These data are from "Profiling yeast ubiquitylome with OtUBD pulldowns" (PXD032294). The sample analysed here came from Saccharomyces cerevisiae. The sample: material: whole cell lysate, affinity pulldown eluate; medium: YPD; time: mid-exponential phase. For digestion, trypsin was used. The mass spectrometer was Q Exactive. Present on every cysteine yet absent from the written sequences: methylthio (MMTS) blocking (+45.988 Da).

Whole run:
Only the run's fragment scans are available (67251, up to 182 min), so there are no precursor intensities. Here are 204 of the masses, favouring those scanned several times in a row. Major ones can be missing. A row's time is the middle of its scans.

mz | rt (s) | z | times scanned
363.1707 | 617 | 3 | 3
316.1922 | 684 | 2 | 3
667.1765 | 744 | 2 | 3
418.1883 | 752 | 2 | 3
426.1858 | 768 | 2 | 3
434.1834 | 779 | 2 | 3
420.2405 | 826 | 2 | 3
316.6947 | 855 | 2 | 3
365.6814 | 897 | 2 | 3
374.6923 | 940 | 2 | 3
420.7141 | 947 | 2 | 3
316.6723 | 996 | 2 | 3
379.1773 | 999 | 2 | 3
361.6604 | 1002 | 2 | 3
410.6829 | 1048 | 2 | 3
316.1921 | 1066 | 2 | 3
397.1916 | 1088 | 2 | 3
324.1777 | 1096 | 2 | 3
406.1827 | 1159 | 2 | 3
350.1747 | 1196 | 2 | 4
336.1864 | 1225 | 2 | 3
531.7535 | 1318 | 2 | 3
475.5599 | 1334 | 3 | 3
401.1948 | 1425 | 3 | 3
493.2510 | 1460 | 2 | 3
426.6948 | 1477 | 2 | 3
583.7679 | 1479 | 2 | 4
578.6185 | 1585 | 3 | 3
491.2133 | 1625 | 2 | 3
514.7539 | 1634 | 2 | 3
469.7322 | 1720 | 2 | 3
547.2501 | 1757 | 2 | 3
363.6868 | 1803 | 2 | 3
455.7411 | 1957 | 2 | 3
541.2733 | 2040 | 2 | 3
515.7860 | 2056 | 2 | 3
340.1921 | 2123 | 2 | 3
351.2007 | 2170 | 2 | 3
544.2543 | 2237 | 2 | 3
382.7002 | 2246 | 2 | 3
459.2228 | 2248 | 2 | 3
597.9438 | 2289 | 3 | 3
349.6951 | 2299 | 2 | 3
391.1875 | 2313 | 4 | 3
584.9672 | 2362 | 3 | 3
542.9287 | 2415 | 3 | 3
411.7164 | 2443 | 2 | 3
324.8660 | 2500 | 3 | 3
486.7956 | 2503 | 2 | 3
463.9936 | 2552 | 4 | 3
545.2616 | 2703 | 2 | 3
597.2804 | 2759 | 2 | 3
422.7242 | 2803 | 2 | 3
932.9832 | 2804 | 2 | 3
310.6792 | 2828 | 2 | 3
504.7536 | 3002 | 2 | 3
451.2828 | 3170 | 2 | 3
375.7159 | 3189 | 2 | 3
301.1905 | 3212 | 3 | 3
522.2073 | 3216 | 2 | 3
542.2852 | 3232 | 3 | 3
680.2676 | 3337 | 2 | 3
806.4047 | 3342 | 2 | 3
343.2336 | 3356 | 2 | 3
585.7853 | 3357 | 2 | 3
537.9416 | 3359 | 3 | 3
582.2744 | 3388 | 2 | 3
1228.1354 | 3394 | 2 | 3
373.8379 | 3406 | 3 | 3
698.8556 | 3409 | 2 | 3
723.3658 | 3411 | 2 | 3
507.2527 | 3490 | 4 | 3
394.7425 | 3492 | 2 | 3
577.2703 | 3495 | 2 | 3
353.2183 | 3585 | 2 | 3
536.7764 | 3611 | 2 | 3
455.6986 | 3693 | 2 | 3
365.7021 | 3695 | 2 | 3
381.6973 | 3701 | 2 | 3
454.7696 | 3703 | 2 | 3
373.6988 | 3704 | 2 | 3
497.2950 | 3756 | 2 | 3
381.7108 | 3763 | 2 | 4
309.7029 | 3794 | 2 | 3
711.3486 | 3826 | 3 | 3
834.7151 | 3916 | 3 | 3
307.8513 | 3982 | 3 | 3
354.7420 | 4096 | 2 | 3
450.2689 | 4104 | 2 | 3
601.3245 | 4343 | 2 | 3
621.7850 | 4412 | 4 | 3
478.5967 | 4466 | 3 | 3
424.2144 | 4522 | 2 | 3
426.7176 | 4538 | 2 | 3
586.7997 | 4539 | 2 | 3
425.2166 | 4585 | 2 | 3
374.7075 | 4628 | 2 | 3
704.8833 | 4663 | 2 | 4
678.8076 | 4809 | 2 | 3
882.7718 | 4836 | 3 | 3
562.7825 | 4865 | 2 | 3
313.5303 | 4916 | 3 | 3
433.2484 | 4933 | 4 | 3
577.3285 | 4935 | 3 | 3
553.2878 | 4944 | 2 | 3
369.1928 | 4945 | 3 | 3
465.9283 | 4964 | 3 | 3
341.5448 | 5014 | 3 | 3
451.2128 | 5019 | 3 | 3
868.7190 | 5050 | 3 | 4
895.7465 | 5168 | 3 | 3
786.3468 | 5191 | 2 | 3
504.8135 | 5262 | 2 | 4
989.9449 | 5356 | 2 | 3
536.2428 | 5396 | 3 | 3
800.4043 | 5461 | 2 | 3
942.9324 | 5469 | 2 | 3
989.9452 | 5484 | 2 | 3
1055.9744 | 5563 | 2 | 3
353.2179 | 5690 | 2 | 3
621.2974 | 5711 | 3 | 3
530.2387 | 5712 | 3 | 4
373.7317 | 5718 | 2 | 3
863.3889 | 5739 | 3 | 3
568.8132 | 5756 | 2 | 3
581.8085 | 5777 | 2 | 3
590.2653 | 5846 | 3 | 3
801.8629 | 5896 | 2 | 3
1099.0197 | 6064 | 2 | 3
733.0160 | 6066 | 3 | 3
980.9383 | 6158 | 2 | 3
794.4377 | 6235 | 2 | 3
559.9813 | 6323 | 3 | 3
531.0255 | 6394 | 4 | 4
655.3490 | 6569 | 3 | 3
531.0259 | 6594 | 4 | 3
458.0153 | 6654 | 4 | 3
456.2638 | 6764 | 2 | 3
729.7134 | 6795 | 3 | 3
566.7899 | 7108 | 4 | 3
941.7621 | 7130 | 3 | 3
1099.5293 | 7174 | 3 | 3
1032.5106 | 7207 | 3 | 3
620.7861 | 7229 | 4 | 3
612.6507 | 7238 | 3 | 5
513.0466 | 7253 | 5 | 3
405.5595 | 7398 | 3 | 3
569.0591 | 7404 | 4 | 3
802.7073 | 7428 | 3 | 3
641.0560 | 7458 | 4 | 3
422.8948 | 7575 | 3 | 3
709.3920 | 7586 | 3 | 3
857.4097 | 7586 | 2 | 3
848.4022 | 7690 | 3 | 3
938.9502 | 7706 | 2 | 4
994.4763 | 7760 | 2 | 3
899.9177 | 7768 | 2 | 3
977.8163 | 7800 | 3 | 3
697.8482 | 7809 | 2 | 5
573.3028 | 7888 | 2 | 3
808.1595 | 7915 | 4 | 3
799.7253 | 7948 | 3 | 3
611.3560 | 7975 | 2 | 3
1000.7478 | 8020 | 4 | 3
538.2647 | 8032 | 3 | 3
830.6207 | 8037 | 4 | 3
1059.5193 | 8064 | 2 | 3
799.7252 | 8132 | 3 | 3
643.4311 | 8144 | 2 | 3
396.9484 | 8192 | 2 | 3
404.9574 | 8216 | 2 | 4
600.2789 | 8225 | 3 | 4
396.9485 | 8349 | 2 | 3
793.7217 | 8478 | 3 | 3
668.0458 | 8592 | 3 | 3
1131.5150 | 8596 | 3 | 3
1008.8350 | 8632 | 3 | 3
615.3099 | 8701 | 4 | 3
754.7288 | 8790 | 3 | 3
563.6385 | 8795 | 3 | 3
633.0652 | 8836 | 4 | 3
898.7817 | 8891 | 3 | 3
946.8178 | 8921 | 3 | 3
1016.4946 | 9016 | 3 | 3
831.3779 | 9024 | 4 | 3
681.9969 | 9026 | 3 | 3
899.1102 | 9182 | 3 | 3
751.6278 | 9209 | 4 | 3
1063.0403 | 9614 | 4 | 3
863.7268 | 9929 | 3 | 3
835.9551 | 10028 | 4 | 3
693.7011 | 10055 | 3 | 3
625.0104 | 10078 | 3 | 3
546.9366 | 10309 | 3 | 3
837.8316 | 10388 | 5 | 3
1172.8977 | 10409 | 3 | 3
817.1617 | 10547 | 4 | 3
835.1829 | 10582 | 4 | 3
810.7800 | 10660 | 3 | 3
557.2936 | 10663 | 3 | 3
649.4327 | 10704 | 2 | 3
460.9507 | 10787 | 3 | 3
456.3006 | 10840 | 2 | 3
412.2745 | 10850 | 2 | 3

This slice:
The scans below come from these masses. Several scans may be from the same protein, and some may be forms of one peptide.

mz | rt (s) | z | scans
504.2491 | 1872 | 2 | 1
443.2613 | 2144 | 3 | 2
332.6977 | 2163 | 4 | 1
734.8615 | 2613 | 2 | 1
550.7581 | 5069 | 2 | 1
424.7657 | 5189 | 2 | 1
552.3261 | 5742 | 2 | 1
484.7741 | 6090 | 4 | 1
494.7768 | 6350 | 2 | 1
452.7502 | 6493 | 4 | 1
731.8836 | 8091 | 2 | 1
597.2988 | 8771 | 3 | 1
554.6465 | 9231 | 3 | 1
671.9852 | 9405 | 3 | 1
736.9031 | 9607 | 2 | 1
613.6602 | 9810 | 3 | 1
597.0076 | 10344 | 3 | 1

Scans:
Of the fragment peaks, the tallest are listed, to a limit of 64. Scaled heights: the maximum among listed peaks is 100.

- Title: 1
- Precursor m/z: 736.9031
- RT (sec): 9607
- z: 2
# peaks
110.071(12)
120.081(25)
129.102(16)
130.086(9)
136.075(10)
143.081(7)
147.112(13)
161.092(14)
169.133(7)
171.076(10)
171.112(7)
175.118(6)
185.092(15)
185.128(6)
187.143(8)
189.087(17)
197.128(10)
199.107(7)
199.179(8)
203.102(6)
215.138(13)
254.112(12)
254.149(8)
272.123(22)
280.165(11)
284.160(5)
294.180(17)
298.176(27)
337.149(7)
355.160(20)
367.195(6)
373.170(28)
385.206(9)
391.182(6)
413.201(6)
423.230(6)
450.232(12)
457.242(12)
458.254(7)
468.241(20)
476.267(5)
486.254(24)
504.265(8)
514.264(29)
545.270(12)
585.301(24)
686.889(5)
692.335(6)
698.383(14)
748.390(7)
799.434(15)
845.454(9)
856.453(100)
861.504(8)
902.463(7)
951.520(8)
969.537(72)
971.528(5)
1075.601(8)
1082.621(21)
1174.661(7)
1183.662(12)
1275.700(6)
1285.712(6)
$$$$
Peak assignments: y1 = 147.112, y2 = 294.180, y3 = 457.242, y4 = 514.264, y5 = 585.301, y6 = 698.383, y7 = 799.434, y8 = 856.453, y9 = 969.537, y10 = 1082.621, y11 = 1183.662, b2 = 189.087, b4 = 391.182, b5 = 504.265, y1-H2O = 129.102, y1-NH3 = 130.086, y9-H2O = 951.520, y9-H2O(2+) = 476.267, b2-H2O = 171.076, b3-H2O = 272.123, b4-H2O = 373.170, b5-H2O = 486.254, a2 = 161.092, int. IG = 171.112, int. TT-H2O = 185.092, int. LA = 185.128, int. TL-CO = 187.143, int. TL-H2O = 197.128, int. TT = 203.102, int. TL = 215.138, Imm-F = 120.081, Imm-Y = 136.075
Rank 1: TSTTLIGTLAGYFK [0.99]

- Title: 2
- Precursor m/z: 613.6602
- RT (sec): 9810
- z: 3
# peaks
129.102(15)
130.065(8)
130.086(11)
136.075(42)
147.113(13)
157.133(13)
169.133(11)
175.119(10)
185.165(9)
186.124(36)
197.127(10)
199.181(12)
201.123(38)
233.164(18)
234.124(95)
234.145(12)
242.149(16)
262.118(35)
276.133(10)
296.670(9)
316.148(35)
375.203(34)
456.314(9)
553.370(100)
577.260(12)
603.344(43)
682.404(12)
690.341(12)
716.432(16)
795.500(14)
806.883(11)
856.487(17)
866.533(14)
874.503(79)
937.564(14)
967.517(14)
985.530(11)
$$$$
Peak assignments: y1 = 147.113, y5 = 603.344, y6 = 716.432, y8 = 874.503, b2 = 262.118, b3 = 375.203, b5 = 577.260, b6 = 690.341, y1-H2O = 129.102, y1-NH3 = 130.086, y8-H2O = 856.487, y9-NH3 = 985.530, a2 = 234.124, int. IS = 201.123, int. QI = 242.149, int. FQ = 276.133, int. ISD = 316.148
Rank 1: NFISDLFQGTLTNQIK [0.99]

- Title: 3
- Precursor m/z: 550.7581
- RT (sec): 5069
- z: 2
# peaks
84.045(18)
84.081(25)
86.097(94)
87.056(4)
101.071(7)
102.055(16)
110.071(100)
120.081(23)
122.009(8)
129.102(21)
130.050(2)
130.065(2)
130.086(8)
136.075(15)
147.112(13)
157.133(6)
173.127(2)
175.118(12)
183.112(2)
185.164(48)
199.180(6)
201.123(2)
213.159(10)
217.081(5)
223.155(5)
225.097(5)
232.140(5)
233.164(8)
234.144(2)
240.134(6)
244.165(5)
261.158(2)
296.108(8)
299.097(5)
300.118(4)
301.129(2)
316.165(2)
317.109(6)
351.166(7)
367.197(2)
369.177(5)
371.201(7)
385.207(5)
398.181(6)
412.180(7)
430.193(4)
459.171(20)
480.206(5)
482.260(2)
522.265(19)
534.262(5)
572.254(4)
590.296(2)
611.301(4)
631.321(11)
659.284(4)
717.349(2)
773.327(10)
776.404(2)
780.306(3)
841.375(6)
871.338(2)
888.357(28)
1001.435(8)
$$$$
Peak assignments: y1 = 147.112, y2 = 296.108, y3 = 459.171, y4 = 572.254, y5 = 659.284, y6 = 773.327, y7 = 888.357, y8 = 1001.435, b2 = 213.159, y1-H2O = 129.102, y1-NH3 = 130.086, a2 = 185.164, int. DNS-H2O = 299.097, int. DNS = 317.109, int. LDNS = 430.193, Imm-K-NH3 = 84.081, Imm-L/I = 86.097, Imm-N = 87.056, Imm-Y = 136.075
Rank 1: VLDNSIYCK [0.99]

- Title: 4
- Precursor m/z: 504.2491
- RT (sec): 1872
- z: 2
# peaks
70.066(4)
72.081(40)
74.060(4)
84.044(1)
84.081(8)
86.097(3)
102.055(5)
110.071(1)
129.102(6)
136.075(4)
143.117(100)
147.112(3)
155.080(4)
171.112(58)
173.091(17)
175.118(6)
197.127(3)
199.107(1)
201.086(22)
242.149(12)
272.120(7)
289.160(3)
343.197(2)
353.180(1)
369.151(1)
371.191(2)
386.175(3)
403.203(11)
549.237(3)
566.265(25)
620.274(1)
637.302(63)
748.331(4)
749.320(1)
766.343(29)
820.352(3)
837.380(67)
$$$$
Peak assignments: y1 = 175.118, y2 = 289.160, y3 = 403.203, y4 = 566.265, y5 = 637.302, y6 = 766.343, y7 = 837.380, b2 = 171.112, b3 = 242.149, b4 = 371.191, y3-NH3 = 386.175, y4-NH3 = 549.237, y5-NH3 = 620.274, y6-H2O = 748.331, y6-NH3 = 749.320, y7-NH3 = 820.352, b4-H2O = 353.180, a2 = 143.117, a4 = 343.197, int. AE-CO = 173.091, int. AE = 201.086, int. AEA = 272.120, Imm-V = 72.081, Imm-E-H2O = 84.044, Imm-E = 102.055, Imm-Y = 136.075
Rank 1: AVAEAYNNR [0.99]

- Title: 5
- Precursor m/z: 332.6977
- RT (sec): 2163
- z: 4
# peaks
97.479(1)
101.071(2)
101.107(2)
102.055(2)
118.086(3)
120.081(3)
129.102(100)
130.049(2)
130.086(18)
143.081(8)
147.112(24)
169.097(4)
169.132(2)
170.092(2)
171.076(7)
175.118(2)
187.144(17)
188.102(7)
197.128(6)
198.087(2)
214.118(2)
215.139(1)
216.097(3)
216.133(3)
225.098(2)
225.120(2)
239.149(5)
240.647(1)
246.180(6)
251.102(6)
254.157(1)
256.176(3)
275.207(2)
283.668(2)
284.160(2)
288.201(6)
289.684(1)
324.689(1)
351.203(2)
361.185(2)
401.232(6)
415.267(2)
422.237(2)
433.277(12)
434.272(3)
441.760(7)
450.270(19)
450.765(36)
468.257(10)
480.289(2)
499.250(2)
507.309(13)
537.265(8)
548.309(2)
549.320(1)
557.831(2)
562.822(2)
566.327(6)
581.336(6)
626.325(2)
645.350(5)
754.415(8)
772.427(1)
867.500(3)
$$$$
Peak assignments: y1 = 147.112, y2 = 275.207, y4 = 433.277, y6 = 645.350, y7(2+) = 401.232, y8(2+) = 450.765, y9(2+) = 507.309, y9(4+) = 254.157, y10(2+) = 557.831, b2 = 214.118, y1-H2O = 129.102, y1-NH3 = 130.086, y4-H2O = 415.267, y8-H2O(2+) = 441.760, y10-NH3(2+) = 549.320, int. VRPN[+0.9840] = 468.257, int. PN[+0.9840]GTK = 499.250, Imm-K = 101.107
Rank 1: VNTLVRPN[+0.9840]GTKK [0.98]

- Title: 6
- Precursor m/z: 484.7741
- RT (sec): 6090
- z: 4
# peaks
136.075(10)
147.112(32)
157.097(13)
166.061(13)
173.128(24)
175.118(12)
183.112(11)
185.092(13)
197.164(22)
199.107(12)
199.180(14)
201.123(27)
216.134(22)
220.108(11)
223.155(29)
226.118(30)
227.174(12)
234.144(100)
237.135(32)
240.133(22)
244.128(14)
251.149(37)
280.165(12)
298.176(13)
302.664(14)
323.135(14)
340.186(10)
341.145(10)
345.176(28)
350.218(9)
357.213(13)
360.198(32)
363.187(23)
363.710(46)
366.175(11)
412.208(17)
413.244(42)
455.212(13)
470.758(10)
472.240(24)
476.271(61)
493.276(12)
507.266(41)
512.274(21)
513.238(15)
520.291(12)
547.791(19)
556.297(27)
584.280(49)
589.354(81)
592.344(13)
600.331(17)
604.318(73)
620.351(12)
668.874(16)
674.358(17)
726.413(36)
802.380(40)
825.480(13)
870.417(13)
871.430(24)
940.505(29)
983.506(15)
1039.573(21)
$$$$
Peak assignments: y1 = 147.112, y2 = 234.144, y3 = 363.187, y4 = 476.271, y5 = 589.354, y6 = 726.413, y6(2+) = 363.710, y7 = 825.480, y7(2+) = 413.244, y8 = 940.505, y8(2+) = 470.758, y9 = 1039.573, y9(2+) = 520.291, y11(2+) = 620.351, y12(2+) = 668.874, b3 = 357.213, b4 = 472.240, b5 = 600.331, b10(2+) = 556.297, b12(2+) = 674.358, y2-H2O = 216.134, y3-H2O = 345.176, b3-NH3 = 340.186, b4-NH3 = 455.212, b10-NH3(2+) = 547.791, int. PS-CO = 157.097, int. SL-CO = 173.128, int. SL-H2O = 183.112, int. PS = 185.092, int. LL-CO = 199.180, int. SL = 201.123, int. HL-CO = 223.155, int. LL = 227.174, int. VH = 237.135, int. DK = 244.128, int. HL = 251.149, int. PSL-H2O = 280.165, int. PSL = 298.176, int. VHL = 350.218, int. HLLE = 493.276, int. PSLVD = 512.274
Rank 1: KLDDKPSLVDVHLLESK [0.99]

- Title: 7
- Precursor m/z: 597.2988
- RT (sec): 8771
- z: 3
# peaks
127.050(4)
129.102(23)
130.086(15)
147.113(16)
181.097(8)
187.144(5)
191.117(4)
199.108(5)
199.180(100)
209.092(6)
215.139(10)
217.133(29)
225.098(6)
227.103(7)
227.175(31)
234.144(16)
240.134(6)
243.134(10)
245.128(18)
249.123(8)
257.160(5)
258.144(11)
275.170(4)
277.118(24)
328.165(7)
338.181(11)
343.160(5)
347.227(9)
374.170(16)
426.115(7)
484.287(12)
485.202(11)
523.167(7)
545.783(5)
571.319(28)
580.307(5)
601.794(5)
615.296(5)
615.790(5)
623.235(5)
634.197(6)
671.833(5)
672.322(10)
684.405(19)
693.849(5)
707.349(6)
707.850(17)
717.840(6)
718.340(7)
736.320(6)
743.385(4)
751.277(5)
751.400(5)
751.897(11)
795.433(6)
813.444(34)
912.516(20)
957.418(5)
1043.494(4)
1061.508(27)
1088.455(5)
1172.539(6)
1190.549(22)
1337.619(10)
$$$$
Peak assignments: y1 = 147.113, y2 = 234.144, y3 = 347.227, y4 = 484.287, y5 = 571.319, y6 = 684.405, y7 = 813.444, y8 = 912.516, y9 = 1061.508, y10 = 1190.549, y11 = 1337.619, y12(2+) = 717.840, b2 = 227.175, y1-H2O = 129.102, y1-NH3 = 130.086, y7-H2O = 795.433, y9-H2O = 1043.494, y10-H2O = 1172.539, a2 = 199.180, int. EP-CO = 199.108, int. EP-H2O = 209.092, int. IE-CO = 215.139, int. PF-CO = 217.133, int. SH = 225.098, int. EP = 227.103, int. IE = 243.134, int. PF = 245.128, int. FE-CO = 249.123, int. FE = 277.118, int. ISH = 338.181, int. EPF = 374.170, int. FEC = 426.115, int. PFEC = 523.167, int. PFECVE = 751.277, y12(2+) isotope = 718.340
Rank 1: IIEPFECVEISHISK [0.99]

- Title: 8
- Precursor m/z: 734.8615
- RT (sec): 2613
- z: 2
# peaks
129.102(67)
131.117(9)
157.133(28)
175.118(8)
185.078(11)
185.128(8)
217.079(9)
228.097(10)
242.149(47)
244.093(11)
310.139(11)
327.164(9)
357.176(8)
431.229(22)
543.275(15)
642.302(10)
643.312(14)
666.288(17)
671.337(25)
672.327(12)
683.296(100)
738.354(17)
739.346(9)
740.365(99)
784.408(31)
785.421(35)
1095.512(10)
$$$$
Peak assignments: nothing assigned
Rank 1: unassigned

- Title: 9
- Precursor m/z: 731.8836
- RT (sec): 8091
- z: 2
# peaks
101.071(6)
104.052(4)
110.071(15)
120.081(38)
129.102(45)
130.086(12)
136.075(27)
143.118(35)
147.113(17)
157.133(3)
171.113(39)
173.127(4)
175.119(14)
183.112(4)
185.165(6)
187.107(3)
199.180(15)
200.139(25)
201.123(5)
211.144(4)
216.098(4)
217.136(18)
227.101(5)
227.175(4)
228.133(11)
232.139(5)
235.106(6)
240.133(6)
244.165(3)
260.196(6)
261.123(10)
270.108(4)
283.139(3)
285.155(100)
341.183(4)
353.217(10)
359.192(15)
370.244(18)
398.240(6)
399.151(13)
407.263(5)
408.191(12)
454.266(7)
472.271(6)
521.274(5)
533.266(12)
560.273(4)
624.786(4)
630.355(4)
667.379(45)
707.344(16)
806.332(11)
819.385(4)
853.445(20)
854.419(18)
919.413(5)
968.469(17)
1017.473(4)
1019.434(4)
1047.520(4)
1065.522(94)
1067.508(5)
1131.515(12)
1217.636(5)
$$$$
Peak assignments: y1 = 147.113, y2 = 260.196, y3 = 407.263, y5 = 667.379, y7 = 853.445, y8 = 968.469, y9 = 1065.522, y9(2+) = 533.266, b2 = 171.113, b3 = 285.155, b4 = 398.240, y1-H2O = 129.102, y1-NH3 = 130.086, y9-H2O = 1047.520, a2 = 143.118, a4 = 370.244, int. LN-CO = 200.139, int. LP = 211.144, int. EP = 227.101, int. LN = 228.133, int. PY = 261.123, int. PDG = 270.108, int. PDGE = 399.151, int. PYF = 408.191, int. PYFL = 521.274, Imm-F = 120.081, Imm-Y = 136.075
Rank 1: GLNLPDGEPYFLK [0.99]
Likely co-fragmented peptide: FSVNYFFSSPNR [z=2] - y1 = 175.119, b2 = 235.106, y6 = 707.344, y7 = 854.419, y8 = 1017.473, y9 = 1131.515

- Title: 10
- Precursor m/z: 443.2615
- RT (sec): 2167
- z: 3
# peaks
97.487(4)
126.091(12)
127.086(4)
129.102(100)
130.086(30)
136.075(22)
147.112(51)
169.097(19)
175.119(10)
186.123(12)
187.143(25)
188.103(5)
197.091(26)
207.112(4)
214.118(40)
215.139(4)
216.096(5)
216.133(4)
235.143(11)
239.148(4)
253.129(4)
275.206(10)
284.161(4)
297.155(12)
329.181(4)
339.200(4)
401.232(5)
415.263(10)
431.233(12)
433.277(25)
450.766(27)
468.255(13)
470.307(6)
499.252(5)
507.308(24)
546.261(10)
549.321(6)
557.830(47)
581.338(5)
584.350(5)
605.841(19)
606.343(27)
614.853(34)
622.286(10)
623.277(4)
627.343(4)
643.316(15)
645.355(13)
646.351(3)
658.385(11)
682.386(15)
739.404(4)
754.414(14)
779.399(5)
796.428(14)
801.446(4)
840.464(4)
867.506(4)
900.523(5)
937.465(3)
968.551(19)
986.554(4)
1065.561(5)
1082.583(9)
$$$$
The same neutral mass as scan 5, in a different charge state and at about the same time. Shared peaks include scan 5's y1, y2, y4, y6, y7(2+), y8(2+), y9(2+) and y10(2+).
Peak assignments: y1 = 147.112, y2 = 275.206, y4 = 433.277, y6 = 645.355, y7(2+) = 401.232, y8 = 900.523, y8(2+) = 450.766, y9(2+) = 507.308, y10(2+) = 557.830, y11(2+) = 614.853, b2 = 214.118, y1-H2O = 129.102, y1-NH3 = 130.086, y4-H2O = 415.263, y6-H2O = 627.343, y10-NH3(2+) = 549.321, y11-H2O(2+) = 605.841, y11-NH3(2+) = 606.343, b2-NH3 = 197.091, b3-H2O = 297.155, b9-NH3(2+) = 468.255, a2 = 186.123, int. TL-CO = 187.143, int. NT-CO = 188.103, int. TL = 215.139, int. NT = 216.096, int. NTL = 329.181, int. TLVR = 470.307, int. PN[+0.9840]GTK = 499.252
Rank 1: VNTLVRPN[+0.9840]GTKK [0.98]

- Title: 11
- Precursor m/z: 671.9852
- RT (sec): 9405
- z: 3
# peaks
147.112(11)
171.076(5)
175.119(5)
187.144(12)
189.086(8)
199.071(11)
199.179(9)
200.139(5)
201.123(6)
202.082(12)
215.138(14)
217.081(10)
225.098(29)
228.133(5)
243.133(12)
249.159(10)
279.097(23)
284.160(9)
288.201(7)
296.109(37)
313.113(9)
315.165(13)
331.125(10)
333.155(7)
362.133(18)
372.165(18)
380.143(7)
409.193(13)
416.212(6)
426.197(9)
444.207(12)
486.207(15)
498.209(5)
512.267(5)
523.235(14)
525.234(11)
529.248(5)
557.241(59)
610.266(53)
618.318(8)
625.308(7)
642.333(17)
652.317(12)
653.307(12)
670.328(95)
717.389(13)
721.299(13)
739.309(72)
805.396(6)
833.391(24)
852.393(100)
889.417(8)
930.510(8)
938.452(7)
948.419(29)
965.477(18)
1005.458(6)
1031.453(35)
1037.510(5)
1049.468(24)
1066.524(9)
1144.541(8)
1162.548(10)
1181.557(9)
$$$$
Peak assignments: y1 = 147.112, y2 = 296.109, y3 = 409.193, y4 = 523.235, y5 = 610.266, y6 = 739.309, y7 = 852.393, y8 = 965.477, y9 = 1066.524, y10 = 1181.557, b2 = 225.098, b3 = 372.165, b4 = 486.207, b5 = 557.241, b6 = 670.328, b7 = 833.391, b8 = 948.419, b9 = 1049.468, b9(2+) = 525.234, b10 = 1162.548, y6-H2O = 721.299, b6-H2O = 652.317, b6-NH3 = 653.307, b9-H2O = 1031.453, b10-H2O = 1144.541, a5 = 529.248, a6 = 642.333, a7 = 805.396, int. TL-CO = 187.144, int. DT-CO = 189.086, int. DT-H2O = 199.071, int. NL-CO = 200.139, int. SN = 202.082, int. TL = 215.138, int. DT = 217.081, int. NL = 228.133, int. LE = 243.133, int. YD = 279.097, int. ESN-H2O = 313.113, int. SNL = 315.165, int. ESN = 331.125, int. FNA = 333.155, int. YDT-H2O = 362.133, int. YDT = 380.143, int. LESN = 444.207
Rank 1: SHFNALYDTLLESNLCK [0.99]

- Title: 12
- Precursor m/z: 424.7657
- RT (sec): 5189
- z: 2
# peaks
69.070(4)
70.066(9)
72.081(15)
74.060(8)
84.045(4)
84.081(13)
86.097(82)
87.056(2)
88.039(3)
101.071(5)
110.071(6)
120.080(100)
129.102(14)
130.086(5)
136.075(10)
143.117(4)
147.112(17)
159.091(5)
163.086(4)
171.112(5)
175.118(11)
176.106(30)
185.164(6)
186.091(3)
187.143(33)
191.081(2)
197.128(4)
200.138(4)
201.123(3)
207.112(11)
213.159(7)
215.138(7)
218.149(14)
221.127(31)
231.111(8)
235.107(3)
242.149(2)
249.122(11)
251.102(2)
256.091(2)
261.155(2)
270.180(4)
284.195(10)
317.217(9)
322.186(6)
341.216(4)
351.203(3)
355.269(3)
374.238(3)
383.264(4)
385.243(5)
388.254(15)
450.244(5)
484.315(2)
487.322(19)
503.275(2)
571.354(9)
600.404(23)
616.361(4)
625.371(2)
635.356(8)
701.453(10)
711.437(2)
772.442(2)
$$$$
Peak assignments: y1 = 147.112, y2 = 218.149, y3 = 317.217, y4 = 388.254, y5 = 487.322, y6 = 600.404, y7 = 701.453, b2 = 249.122, y1-H2O = 129.102, y1-NH3 = 130.086, y2-H2O = 200.138, y2-NH3 = 201.123, b2-H2O = 231.111, a2 = 221.127, int. VA-CO = 143.117, int. VA = 171.112, int. IV-CO = 185.164, int. TI-CO = 187.143, int. TI-H2O = 197.128, int. IV = 213.159, int. TI = 215.138, int. AVA = 242.149, int. VAV = 270.180, int. IVA = 284.195, int. VAVA = 341.216, int. IVAV = 383.264, int. TIVA = 385.243, Imm-V = 72.081, Imm-T = 74.060, Imm-K-NH3 = 84.081, Imm-L/I = 86.097, Imm-F = 120.080
Rank 1: FTIVAVAK [0.99]

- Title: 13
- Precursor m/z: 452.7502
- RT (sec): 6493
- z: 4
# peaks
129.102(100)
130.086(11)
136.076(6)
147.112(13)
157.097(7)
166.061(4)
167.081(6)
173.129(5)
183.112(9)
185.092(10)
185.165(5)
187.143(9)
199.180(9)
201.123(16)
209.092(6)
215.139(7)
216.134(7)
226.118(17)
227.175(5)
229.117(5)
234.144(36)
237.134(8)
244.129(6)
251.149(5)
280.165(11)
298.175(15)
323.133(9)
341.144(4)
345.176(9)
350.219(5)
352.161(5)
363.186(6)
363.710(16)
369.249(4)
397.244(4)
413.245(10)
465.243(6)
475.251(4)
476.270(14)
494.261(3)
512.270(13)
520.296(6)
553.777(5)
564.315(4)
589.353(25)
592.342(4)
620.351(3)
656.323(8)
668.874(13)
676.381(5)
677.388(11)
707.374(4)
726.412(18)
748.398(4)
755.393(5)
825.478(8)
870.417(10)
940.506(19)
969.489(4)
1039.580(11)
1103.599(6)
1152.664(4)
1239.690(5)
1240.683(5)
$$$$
Compared with scan 6, this peptide measures about 128.10 Da lighter. Recurring here: that scan's y6(2+), y7, y7(2+), y8, y9, y9(2+), y11(2+) and y12(2+). Moved by the same mass: scan 6's b3 to 229.117 (b2 here).
Peak assignments: y1 = 147.112, y2 = 234.144, y3 = 363.186, y4 = 476.270, y5 = 589.353, y6 = 726.412, y6(2+) = 363.710, y7 = 825.478, y7(2+) = 413.245, y8 = 940.506, y9 = 1039.580, y9(2+) = 520.296, y10 = 1152.664, y11 = 1239.690, y11(2+) = 620.351, y12(2+) = 668.874, b2 = 229.117, b6 = 656.323, y1-H2O = 129.102, y1-NH3 = 130.086, y2-H2O = 216.134, y3-H2O = 345.176, a2 = 201.123, int. PS-CO = 157.097, int. PS-H2O = 167.081, int. PS = 185.092, int. LL-CO = 199.180, int. LL = 227.175, int. VH = 237.134, int. DK = 244.129, int. HL = 251.149, int. PSL-H2O = 280.165, int. PSL = 298.175, int. VHL = 350.219, int. DVH = 352.161, int. PSLV = 397.244, int. DVHL = 465.243, int. PSLVD = 512.270, y11 isotope = 1240.683
Rank 1: LDDKPSLVDVHLLESK [0.99]

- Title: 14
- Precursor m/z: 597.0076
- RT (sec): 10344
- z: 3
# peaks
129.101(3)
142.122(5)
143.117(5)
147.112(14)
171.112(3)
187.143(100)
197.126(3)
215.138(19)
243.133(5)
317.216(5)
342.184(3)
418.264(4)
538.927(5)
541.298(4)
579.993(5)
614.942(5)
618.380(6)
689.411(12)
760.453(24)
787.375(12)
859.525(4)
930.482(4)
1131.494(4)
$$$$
Peak assignments: y1 = 147.112, y3 = 317.216, y4 = 418.264, y6 = 618.380, y7 = 689.411, y8 = 760.453, y9 = 859.525, b5 = 541.298, b8 = 930.482, y1-H2O = 129.101
Rank 1: LANELIEFVAATVTGIK [0.99]

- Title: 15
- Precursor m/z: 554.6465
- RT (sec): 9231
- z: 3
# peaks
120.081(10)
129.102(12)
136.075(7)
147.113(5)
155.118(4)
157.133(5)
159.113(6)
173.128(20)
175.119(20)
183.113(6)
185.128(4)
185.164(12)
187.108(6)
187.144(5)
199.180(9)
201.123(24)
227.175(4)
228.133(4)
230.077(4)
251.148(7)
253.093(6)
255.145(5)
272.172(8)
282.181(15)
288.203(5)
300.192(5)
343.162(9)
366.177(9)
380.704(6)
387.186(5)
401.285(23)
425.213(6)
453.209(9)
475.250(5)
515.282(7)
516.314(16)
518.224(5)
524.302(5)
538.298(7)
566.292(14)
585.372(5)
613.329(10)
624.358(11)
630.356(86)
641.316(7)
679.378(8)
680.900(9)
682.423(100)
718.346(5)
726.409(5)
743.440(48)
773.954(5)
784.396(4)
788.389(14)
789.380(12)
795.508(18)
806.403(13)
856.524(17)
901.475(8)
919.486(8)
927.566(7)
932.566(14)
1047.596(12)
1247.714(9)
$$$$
Peak assignments: y1 = 175.119, y2 = 288.203, y3 = 401.285, y4 = 516.314, y5 = 630.356, y6 = 743.440, y7 = 856.524, y8 = 927.566, b7 = 806.403, b8 = 919.486, y5-NH3 = 613.329, y6-NH3 = 726.409, b4-NH3 = 518.224, b6-NH3 = 718.346, b7-H2O = 788.389, b7-NH3 = 789.380, b8-H2O = 901.475, int. IND = 343.162, int. DSLA = 387.186, Imm-Y = 136.075
Rank 1: QYKDSLALINDLLR [0.99]

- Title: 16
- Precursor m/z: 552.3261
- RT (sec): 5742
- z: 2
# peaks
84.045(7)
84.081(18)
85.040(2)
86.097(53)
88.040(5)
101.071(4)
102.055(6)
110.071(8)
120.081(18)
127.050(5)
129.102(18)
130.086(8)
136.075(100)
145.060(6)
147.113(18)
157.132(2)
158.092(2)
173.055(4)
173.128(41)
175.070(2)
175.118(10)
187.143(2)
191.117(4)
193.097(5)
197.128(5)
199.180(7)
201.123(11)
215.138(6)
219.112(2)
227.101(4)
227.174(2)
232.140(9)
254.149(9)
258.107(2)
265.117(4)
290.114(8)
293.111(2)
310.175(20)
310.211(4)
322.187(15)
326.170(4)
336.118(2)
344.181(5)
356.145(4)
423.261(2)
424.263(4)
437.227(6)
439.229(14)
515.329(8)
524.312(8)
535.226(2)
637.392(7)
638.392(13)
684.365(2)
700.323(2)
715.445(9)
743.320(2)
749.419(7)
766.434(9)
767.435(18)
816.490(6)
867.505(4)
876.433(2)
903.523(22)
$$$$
Peak assignments: y1 = 175.118, y4 = 515.329, y6 = 715.445, y7 = 816.490, y8 = 903.523, b2 = 201.123, y1-NH3 = 158.092, a2 = 173.128, Imm-Q-NH3 = 84.045, Imm-L/I = 86.097, Imm-Q = 101.071
Rank 1: SISTSIVQLR [0.99]
Likely co-fragmented peptide: DGYELTIYK [z=2] - y1 = 147.113, b2 = 173.055, y2 = 310.175, b3 = 336.118, y3 = 423.261, y5 = 637.392, y6 = 766.434

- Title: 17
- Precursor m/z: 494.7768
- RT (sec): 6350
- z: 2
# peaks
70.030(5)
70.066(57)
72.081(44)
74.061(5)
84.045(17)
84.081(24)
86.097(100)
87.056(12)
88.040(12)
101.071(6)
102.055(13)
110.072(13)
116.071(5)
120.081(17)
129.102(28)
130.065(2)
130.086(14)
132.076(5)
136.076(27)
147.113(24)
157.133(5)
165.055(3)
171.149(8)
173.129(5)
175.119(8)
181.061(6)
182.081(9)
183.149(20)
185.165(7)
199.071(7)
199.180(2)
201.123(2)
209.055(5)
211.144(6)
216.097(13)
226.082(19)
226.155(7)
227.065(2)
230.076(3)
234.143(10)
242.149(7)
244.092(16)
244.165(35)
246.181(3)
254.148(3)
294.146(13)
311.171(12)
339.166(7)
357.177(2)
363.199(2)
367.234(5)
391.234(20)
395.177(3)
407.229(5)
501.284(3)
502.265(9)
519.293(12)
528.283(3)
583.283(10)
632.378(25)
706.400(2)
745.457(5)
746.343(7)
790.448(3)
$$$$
Peak assignments: y1 = 147.113, y2 = 244.165, y3 = 391.234, y4 = 519.293, y5 = 632.378, y6 = 745.457, b2 = 244.092, b3 = 357.177, y1-H2O = 129.102, y1-NH3 = 130.086, y2-H2O = 226.155, y4-H2O = 501.284, y4-NH3 = 502.265, b2-H2O = 226.082, b2-NH3 = 227.065, b3-H2O = 339.166, a1 = 102.055, a2 = 216.097, int. LQ = 242.149, Imm-P = 70.066, Imm-E-H2O = 84.045, Imm-K-NH3 = 84.081, Imm-L/I = 86.097, Imm-N = 87.056, Imm-Q = 101.071, Imm-F = 120.081
Rank 1: ENILQFPK [0.99]

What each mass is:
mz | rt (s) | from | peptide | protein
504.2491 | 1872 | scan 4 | AVAEAYNNR | RPN6
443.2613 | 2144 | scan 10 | VNTLVRPN[+0.9840]GTKK | RPL25
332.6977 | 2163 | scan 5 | VNTLVRPN[+0.9840]GTKK | RPL25
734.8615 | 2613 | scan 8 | unknown | -
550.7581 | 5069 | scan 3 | VLDNSIYCK | KAP122
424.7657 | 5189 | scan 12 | FTIVAVAK | KAP122
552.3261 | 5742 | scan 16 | SISTSIVQLR | DYN1
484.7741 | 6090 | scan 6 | KLDDKPSLVDVHLLESK | RPN6
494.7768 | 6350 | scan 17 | ENILQFPK | UBP13
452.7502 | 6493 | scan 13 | LDDKPSLVDVHLLESK | RPN6
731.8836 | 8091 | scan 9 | GLNLPDGEPYFLK | KAP122
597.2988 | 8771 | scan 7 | IIEPFECVEISHISK | RPN6
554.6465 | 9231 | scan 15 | QYKDSLALINDLLR | RPN6
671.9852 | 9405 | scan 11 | SHFNALYDTLLESNLCK | RPN6
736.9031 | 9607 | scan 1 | TSTTLIGTLAGYFK | KAP122
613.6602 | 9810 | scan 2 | NFISDLFQGTLTNQIK | UBP13
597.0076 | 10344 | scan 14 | LANELIEFVAATVTGIK | DYN1

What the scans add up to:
- Scans 1, 3, 9 and 12: 4 peptides of Importin beta-like protein KAP122 (KAP122, P32767). These scans cover residues 607-620, 811-819, 834-846 and 957-964 of its 1081 residues.
- Scans 2 and 17: 2 peptides of Ubiquitin carboxyl-terminal hydrolase 13 (UBP13, P38187). These scans cover residues 166-173 and 472-487 of its 747 residues.
- Scans 4, 6, 7, 11, 13 and 15: 6 peptides of 26S proteasome regulatory subunit RPN6 (RPN6, Q12377). These scans cover residues 150-163, 167-183, 301-309 and 333-364 of its 434 residues.
- Scans 14 and 16: 2 peptides of Dynein heavy chain, cytoplasmic (DYN1, P36022). These scans cover residues 8-24 and 620-629 of its 4092 residues.